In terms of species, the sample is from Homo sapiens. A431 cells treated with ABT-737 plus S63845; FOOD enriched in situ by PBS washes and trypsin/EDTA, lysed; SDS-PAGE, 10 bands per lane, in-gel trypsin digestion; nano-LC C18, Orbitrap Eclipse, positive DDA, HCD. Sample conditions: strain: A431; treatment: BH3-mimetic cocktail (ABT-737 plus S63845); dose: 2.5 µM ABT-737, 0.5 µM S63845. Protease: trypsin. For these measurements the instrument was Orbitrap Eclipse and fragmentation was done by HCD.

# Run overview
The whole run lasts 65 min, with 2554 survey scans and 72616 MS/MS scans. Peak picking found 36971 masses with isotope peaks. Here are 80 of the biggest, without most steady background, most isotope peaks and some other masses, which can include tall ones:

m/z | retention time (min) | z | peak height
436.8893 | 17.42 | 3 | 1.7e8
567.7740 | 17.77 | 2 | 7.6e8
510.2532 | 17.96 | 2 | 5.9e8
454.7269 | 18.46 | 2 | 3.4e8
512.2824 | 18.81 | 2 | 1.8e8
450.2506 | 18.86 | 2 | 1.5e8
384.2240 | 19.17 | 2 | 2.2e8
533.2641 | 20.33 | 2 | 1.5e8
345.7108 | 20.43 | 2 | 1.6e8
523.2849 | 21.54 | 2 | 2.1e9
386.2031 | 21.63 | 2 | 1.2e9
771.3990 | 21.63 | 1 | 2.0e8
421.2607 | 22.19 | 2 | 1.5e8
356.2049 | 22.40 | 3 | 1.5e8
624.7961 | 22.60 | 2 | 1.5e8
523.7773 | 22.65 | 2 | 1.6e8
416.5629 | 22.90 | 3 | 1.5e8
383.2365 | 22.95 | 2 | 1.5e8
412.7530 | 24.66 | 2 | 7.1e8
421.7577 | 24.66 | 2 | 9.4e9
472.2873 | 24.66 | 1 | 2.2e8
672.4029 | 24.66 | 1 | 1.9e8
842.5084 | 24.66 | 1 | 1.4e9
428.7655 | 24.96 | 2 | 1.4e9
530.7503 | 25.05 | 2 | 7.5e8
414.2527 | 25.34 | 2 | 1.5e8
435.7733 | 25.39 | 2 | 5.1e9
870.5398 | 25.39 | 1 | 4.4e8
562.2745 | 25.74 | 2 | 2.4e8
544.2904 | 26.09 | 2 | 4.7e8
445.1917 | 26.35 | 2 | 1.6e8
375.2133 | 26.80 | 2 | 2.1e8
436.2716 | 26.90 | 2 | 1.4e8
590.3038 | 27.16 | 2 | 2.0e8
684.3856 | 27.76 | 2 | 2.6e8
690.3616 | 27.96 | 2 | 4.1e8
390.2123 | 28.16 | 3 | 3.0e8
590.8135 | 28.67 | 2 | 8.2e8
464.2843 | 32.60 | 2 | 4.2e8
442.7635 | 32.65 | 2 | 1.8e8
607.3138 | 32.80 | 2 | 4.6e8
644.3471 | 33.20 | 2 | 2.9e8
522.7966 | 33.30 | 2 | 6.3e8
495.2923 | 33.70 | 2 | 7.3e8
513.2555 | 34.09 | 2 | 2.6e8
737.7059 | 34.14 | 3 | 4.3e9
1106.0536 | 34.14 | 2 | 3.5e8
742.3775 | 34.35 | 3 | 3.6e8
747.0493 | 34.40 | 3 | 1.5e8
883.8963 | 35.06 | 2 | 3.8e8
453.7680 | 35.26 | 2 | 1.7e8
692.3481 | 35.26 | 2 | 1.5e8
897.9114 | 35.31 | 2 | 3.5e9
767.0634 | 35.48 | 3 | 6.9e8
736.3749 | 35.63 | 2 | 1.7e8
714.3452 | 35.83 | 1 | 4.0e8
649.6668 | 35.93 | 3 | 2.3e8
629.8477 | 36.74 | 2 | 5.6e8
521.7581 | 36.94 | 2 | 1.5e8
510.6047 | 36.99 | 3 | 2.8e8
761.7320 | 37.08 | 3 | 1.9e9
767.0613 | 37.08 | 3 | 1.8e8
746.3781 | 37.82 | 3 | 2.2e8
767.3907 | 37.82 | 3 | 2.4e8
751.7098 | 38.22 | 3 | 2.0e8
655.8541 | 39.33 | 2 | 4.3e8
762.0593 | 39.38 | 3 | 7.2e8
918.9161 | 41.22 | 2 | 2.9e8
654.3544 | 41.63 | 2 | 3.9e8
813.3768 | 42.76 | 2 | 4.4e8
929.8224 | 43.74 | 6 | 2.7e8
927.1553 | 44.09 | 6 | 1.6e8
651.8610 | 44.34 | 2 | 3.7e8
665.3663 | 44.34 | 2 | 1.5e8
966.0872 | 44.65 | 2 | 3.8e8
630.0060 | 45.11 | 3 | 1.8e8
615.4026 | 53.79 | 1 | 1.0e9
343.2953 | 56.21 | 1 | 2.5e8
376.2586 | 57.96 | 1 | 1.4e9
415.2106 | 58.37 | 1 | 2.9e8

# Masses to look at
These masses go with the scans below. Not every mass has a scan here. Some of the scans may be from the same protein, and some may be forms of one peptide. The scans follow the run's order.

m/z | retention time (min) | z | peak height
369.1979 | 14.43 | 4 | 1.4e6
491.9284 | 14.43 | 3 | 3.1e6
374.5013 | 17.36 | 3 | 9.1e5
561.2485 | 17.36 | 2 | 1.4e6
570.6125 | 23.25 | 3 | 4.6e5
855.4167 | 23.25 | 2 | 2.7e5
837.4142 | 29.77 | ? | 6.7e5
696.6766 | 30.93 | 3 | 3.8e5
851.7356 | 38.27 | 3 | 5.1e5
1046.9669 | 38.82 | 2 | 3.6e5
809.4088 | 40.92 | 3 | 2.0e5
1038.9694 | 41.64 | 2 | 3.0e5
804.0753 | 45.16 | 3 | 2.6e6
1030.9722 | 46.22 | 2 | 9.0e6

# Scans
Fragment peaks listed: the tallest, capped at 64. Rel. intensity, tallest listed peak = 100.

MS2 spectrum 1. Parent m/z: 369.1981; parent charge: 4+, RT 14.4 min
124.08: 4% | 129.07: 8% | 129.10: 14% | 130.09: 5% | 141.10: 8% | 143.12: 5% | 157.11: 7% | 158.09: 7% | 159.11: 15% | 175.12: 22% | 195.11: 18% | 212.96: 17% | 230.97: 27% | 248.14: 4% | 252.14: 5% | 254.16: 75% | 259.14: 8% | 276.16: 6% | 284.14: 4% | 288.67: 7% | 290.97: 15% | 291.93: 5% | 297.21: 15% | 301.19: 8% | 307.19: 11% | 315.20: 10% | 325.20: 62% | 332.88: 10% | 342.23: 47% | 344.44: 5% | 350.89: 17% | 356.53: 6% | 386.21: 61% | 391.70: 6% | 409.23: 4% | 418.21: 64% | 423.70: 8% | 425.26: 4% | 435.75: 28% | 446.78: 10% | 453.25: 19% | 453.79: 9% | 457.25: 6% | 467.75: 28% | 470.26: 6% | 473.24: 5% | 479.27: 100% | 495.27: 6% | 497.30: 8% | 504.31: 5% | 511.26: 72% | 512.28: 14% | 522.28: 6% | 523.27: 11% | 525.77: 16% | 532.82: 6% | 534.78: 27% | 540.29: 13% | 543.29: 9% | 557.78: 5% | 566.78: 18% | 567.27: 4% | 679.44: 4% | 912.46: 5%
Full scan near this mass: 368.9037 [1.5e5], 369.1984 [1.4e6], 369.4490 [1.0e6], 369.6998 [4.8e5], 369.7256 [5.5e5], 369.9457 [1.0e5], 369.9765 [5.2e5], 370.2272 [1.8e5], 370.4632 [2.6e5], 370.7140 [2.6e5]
Possible identities: {"RPAQSVNR(+28.03)GGM(+15.99)TR": "strong"}
Interpreted peaks:
479.27: y9-CH4SO^2+
254.16: b2
511.26: y9^2+
418.21: y7^2+
325.20: b3
386.21: y7-CH4SO^2+
467.75: y8^2+
435.75: y8-CH4SO^2+
175.12: y1
453.25: b4
566.78: y10-NH3^2+
297.21: a3
540.29: b5
307.19: b3-H2O
523.27: b5-NH3
259.14: y2-NH3
157.11: y1-H2O
158.09: y1-NH3
522.28: b5-H2O
276.16: y2
425.26: a4

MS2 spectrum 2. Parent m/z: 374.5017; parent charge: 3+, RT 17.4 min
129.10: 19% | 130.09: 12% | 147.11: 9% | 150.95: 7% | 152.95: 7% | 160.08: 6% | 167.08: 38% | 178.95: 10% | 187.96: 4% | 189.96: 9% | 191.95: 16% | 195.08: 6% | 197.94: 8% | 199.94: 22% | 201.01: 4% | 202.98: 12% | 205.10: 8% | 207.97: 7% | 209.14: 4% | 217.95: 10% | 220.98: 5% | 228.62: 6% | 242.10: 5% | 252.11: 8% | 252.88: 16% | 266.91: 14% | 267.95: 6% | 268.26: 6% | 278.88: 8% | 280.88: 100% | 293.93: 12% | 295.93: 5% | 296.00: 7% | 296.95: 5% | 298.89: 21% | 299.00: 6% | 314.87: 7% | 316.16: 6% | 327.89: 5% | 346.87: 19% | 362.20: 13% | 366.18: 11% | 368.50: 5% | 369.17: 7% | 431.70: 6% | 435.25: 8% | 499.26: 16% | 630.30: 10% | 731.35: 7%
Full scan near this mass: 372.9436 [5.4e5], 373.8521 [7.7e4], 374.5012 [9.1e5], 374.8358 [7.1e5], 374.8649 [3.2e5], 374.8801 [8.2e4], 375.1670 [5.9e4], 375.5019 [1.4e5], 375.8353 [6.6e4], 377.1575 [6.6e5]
Possible identities: {"QMMTMHNTK": "very strong"}
Interpreted peaks:
129.10: y1-H2O
499.26: y4
362.20: y3
130.09: y1-NH3
366.18: y6^2+
630.30: y5
147.11: y1
731.35: y6
431.70: y7^2+
368.50: p-H2O^3+
242.10: b2-H2O

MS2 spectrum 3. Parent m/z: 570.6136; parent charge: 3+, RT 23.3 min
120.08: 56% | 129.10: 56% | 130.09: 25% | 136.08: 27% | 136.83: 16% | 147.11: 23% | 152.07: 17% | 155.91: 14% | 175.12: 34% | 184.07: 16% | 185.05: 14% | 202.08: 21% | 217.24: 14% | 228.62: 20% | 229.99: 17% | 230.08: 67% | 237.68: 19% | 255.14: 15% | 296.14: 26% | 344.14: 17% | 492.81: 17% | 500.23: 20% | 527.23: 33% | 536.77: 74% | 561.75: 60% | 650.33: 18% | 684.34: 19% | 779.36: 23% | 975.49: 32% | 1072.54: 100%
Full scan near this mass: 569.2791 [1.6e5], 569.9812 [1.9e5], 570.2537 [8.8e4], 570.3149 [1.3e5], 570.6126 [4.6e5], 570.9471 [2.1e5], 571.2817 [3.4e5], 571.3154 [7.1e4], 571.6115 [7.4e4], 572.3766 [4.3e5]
Possible identities: {"NDIASHPPVEGSYAPR": "strong"}
Interpreted peaks:
1072.54: y10
536.77: y10^2+
230.08: b2
175.12: y1
975.49: y9
136.08: Imm-Y
296.14: ASH internal
779.36: y7
202.08: a2
684.34: y13^2+
650.33: y6
255.14: y2-NH3

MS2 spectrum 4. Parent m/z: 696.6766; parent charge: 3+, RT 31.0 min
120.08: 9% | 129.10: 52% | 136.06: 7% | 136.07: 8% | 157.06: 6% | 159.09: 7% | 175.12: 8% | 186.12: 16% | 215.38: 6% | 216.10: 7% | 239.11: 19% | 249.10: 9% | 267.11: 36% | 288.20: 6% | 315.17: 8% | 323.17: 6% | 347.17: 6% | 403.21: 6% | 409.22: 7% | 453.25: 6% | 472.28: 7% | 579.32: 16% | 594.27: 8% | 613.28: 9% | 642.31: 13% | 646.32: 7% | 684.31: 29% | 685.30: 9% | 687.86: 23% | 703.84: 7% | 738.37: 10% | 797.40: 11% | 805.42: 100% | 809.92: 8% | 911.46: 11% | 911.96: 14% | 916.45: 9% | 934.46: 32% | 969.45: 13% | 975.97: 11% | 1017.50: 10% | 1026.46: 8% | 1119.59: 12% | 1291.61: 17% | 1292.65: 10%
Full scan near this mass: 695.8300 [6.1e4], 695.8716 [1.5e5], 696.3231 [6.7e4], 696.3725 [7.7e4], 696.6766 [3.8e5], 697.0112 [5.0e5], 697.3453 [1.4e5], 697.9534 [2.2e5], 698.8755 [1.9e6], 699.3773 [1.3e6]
Possible identities: {"HEGFAAALGDGKEPEGIFSR": "very strong"}
Interpreted peaks:
805.42: y7
267.11: b2
934.46: y8
684.31: b7
239.11: a2
1291.61: y12
579.32: y5
186.12: GK internal
911.96: y18^2+ isotope
969.45: b10
642.31: b13^2+
1119.59: y10
911.46: y18^2+
975.97: y19^2+
797.40: b8
738.37: y14^2+
120.08: Imm-F
613.28: b6
916.45: y8-H2O
249.10: b2-H2O
1026.46: b11
315.17: GKE internal
175.12: y1
409.22: y3
646.32: y12^2+
347.17: GFAA internal
403.21: y7^2+

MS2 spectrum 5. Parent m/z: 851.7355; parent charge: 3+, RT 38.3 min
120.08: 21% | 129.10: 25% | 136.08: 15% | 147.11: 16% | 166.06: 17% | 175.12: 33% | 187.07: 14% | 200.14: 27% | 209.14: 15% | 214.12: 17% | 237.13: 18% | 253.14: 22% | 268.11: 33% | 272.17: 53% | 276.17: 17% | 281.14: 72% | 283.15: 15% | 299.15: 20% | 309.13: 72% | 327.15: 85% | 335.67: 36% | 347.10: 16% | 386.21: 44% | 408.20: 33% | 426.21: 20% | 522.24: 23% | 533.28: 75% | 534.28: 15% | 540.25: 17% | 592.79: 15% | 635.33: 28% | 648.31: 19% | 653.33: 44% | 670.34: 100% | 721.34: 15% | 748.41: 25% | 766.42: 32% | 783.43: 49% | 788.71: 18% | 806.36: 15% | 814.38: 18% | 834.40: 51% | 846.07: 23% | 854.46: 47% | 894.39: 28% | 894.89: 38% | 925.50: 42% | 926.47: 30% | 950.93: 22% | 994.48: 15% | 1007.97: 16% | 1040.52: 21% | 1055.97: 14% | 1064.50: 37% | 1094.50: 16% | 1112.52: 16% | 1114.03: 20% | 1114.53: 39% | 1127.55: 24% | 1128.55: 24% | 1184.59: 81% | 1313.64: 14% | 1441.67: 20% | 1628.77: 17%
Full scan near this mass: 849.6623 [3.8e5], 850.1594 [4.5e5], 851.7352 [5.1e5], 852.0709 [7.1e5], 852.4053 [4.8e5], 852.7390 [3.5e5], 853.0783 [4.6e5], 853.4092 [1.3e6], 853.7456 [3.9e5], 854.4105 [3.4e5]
Possible identities: {"(+42.01)-FHVNLLC(+57.02)GEEQGSDAALHFNPR": "strong"}
Interpreted peaks:
670.34: y5
327.15: b2
1184.59: y11
533.28: y4
309.13: b2-H2O
272.17: y2
783.43: y6
854.46: y7
653.33: b5
386.21: y3
925.50: y8
1114.53: y20^2+ isotope
894.89: y16^2+ isotope
1064.50: y19^2+
335.67: y5^2+
175.12: y1
408.20: b3-H2O
766.42: b6
926.47: b7
894.39: y16^2+
635.33: b5-H2O
748.41: b6-H2O
1128.55: y10 isotope
1127.55: y10
522.24: b4-H2O
846.07: p-NH3^3+
950.93: y17^2+
120.08: Imm-F
1040.52: y9
1441.67: y13
299.15: a2
1114.03: y20^2+
426.21: b3
648.31: y12-NH3^2+
237.13: HV internal
814.38: y15^2+
214.12: VN internal
540.25: b4
1112.52: b9
1094.50: b9-H2O
347.10: C(+57.02)GE internal
592.79: y11^2+
721.34: y13^2+
209.14: HV-CO internal
187.07: GE internal
1055.97: y19-NH3^2+

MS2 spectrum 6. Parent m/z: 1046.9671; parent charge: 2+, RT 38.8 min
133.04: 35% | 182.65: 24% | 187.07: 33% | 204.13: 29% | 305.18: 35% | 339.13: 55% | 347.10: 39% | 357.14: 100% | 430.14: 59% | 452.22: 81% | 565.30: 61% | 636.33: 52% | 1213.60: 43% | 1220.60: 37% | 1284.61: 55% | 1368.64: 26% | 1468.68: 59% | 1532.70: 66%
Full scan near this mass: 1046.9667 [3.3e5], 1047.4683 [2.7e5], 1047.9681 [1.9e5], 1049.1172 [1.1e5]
Possible identities: {"ADC(+57.02)TITM(+15.99)ADSDFLALM(+15.99)TGK": "very strong"}
Interpreted peaks:
452.22: y4
1532.70: y14
565.30: y5
430.14: b4-H2O
1284.61: y12
636.33: y6
1213.60: y11
347.10: b3
133.04: Imm-C(cam)
305.18: y3
187.07: b2
204.13: y2

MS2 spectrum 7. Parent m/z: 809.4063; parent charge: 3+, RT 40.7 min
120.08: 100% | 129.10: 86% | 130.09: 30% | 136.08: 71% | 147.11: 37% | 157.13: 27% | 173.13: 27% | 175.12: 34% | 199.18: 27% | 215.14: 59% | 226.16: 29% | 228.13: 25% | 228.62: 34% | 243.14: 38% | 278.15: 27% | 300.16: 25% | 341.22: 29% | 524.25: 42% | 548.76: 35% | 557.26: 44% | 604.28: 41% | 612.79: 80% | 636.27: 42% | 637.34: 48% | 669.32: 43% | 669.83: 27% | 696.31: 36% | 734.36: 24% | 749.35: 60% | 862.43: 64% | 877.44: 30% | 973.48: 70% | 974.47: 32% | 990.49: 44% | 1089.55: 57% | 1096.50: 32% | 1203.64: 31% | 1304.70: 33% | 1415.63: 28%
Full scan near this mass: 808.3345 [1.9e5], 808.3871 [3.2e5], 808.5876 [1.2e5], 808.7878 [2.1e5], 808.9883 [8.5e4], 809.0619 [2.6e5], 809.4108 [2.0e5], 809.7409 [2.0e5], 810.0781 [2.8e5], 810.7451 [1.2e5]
Possible identities: {"LESGHLPSM(+15.99)QQLVQILDNEMK": "very strong"}
Interpreted peaks:
129.10: y1-H2O
612.79: b11^2+
973.48: y8-NH3
862.43: y7
749.35: y6
215.14: a2
1089.55: y9
637.34: b6
990.49: y8
669.32: b12^2+
636.27: y5
524.25: b5
604.28: b11-NH3^2+
243.14: b2
147.11: y1
548.76: b10^2+
1096.50: b10
130.09: y1-NH3
341.22: QLV internal
278.15: y2
228.13: VQ internal

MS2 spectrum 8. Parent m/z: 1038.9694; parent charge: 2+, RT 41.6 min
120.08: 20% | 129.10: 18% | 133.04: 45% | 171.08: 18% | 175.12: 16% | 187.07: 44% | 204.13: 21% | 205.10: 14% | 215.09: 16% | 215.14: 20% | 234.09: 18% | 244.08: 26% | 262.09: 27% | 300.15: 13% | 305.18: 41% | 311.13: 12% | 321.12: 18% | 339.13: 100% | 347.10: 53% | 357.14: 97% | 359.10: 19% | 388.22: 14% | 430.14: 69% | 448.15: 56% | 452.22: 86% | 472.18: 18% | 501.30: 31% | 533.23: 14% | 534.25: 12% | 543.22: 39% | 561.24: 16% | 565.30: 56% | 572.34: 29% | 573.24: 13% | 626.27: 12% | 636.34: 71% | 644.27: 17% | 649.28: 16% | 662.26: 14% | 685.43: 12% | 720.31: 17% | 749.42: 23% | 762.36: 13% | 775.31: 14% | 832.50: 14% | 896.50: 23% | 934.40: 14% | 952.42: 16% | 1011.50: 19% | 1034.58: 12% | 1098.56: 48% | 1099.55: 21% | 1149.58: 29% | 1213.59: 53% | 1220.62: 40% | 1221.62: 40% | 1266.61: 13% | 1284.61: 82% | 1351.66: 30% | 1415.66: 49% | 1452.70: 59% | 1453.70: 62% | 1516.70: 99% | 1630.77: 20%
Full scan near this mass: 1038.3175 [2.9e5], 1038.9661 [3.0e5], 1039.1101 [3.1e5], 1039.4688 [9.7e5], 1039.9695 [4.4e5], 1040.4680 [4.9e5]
Relative to scan 6, the neutral mass is about 16.00 Da lighter. Recurring here: that scan's b3, y2, y3, y4, y5, y6, y11 and y12. Shifted by that mass: that scan's y14 to 1516.70.
Possible identities: {"ADC(+57.02)TITMADSDFLALM(+15.99)TGK": "very strong"}
Interpreted peaks:
1516.70: y14
452.22: y4
1284.61: y12
636.34: y6
430.14: b4-H2O
1453.70: y14-CH4SO isotope
1452.70: y14-CH4SO
565.30: y5
448.15: b4
1213.59: y11
347.10: b3
1415.66: y13
1098.56: y10
133.04: Imm-C(cam)
187.07: b2
305.18: y3
1221.62: y12-CH4SO isotope
1220.62: y12-CH4SO
543.22: b5-H2O
501.30: y5-CH4SO
1351.66: y13-CH4SO
1149.58: y11-CH4SO
572.34: y6-CH4SO
262.09: C(+57.02)T internal
244.08: C(+57.02)T-H2O internal
896.50: y8
749.42: y7
204.13: y2
120.08: Imm-F
215.14: TI internal
1011.50: y9
129.10: y1-H2O
234.09: C(+57.02)T-CO internal
644.27: b6-H2O
561.24: b5
775.31: b7-H2O
388.22: y4-CH4SO
1266.61: y12-H2O
685.43: y7-CH4SO

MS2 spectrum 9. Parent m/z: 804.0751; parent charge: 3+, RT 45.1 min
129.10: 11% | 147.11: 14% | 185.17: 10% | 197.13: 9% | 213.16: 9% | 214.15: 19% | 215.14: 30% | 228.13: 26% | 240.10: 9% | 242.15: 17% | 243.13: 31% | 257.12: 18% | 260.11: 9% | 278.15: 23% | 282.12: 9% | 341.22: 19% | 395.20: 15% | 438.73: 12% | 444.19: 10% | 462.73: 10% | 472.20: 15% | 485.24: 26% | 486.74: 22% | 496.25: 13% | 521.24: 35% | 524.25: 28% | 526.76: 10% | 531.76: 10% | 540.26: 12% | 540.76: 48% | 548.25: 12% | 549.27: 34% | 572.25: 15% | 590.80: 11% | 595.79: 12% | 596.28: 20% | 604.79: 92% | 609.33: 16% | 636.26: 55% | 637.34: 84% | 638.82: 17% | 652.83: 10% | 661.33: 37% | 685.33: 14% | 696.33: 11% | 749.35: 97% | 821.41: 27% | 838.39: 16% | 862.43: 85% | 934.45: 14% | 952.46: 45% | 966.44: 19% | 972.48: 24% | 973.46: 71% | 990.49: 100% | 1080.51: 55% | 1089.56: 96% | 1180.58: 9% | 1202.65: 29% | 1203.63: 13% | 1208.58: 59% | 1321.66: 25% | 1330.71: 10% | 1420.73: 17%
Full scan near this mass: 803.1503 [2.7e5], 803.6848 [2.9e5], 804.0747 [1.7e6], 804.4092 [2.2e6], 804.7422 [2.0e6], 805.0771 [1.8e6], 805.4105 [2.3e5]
Compared with scan 7, the neutral mass is about 15.99 Da lighter. Recurring here: that scan's b6, y1, y2, y5, y6, y7, y8 and y9. Moved by the same mass, divided by the ion's charge: that scan's b10 to 1080.51, b10^2+ to 540.76, b11^2+ to 604.79, b12^2+ to 661.33.
Possible identities: {"LESGHLPSMQQLVQILDNEMK": "very strong"}
Interpreted peaks:
990.49: y8
749.35: y6
1089.56: y9
604.79: b11^2+
862.43: y7
637.34: b6
973.46: y8-NH3
1208.58: b11
636.26: y5
1080.51: b10
540.76: b10^2+
952.46: b9
661.33: b12^2+
521.24: y4
243.13: b2
215.14: a2
1202.65: y10
524.25: b5
821.41: b8
228.13: VQ internal
1321.66: b12
972.48: y8-H2O
278.15: y2
486.74: y8-H2O^2+
596.28: b11-NH3^2+
341.22: QLV internal
214.15: QL-CO internal
257.12: QQ internal
242.15: QL internal
1420.73: b13
609.33: a6
395.20: SGHL internal
572.25: PSMQQ internal
472.20: LDNE internal
934.45: b9-H2O
147.11: y1
685.33: PSMQQL internal
496.25: a5
595.79: b11-H2O^2+
129.10: y1-H2O
531.76: b10-H2O^2+
185.17: LV-CO internal
444.19: PSMQ internal
1330.71: y11
213.16: LV internal
1180.58: a11
260.11: MQ internal
282.12: SGH internal

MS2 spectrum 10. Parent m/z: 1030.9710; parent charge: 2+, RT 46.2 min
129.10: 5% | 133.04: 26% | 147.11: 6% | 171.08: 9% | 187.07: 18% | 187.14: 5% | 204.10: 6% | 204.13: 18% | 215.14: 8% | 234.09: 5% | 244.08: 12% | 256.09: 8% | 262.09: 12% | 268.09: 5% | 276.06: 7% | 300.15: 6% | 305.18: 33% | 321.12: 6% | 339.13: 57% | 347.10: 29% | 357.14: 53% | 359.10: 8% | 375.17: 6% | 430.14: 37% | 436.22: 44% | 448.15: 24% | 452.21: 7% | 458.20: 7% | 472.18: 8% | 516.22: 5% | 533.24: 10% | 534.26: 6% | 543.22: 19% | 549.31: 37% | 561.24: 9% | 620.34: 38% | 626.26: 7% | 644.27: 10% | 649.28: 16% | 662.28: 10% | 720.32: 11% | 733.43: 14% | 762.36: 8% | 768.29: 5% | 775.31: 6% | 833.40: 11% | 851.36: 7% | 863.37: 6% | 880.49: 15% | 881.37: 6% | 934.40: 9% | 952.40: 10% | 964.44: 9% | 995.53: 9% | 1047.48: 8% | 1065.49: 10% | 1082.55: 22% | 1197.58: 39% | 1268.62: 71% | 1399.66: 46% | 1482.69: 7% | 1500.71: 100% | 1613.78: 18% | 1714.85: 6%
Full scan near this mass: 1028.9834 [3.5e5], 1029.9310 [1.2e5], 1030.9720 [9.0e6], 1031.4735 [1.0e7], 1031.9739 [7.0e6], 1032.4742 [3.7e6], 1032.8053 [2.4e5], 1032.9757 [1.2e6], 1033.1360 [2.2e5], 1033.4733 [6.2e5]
Relative to scan 8, this peptide measures about 16.00 Da lighter. Shared peaks include scan 8's b2, b3, b4, b5, y2 and y3. Shifted by that mass: scan 8's y4 to 436.22, y5 to 549.31, y6 to 620.34, y7 to 733.43, y8 to 880.49.
Possible identities: {"ADC(+57.02)TITMADSDFLALMTGK": "very strong"}
Interpreted peaks:
1500.71: y14
1268.62: y12
1399.66: y13
436.22: y4
1197.58: y11
620.34: y6
549.31: y5
430.14: b4-H2O
305.18: y3
347.10: b3
133.04: Imm-C(cam)
448.15: b4
1082.55: y10
543.22: b5-H2O
187.07: b2
204.13: y2
1613.78: y15
880.49: y8
733.43: y7
262.09: C(+57.02)T internal
244.08: C(+57.02)T-H2O internal
533.24: a5
662.28: b6
644.27: b6-H2O
561.24: b5
995.53: y9
215.14: TI internal
1482.69: y14-H2O
276.06: DC(+57.02) internal
1714.85: y16
775.31: b7-H2O
147.11: y1
375.17: C(+57.02)TI internal
234.09: C(+57.02)T-CO internal
129.10: y1-H2O
187.14: TI-CO internal

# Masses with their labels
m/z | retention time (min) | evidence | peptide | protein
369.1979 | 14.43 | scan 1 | RPAQSVNR(+28.03)GGM(+15.99)TR | ALYREF
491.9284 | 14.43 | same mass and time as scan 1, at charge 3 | RPAQSVNR(+28.03)GGM(+15.99)TR | ALYREF
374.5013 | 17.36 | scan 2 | QMMTMHNTK | MT-ATP6
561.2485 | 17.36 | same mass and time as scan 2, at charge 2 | QMMTMHNTK | MT-ATP6
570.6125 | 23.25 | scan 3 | NDIASHPPVEGSYAPR | SND1
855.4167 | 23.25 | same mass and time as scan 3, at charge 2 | NDIASHPPVEGSYAPR | SND1
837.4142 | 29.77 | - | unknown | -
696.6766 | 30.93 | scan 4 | HEGFAAALGDGKEPEGIFSR | MRPL20
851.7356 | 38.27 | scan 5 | (+42.01)-FHVNLLC(+57.02)GEEQGSDAALHFNPR | LGALS7
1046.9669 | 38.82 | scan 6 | ADC(+57.02)TITM(+15.99)ADSDFLALM(+15.99)TGK | SCP2
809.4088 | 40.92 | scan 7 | LESGHLPSM(+15.99)QQLVQILDNEMK | SELENOT
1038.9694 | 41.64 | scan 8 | ADC(+57.02)TITMADSDFLALM(+15.99)TGK | SCP2
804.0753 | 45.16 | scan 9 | LESGHLPSMQQLVQILDNEMK | SELENOT
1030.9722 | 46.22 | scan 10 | ADC(+57.02)TITMADSDFLALMTGK | SCP2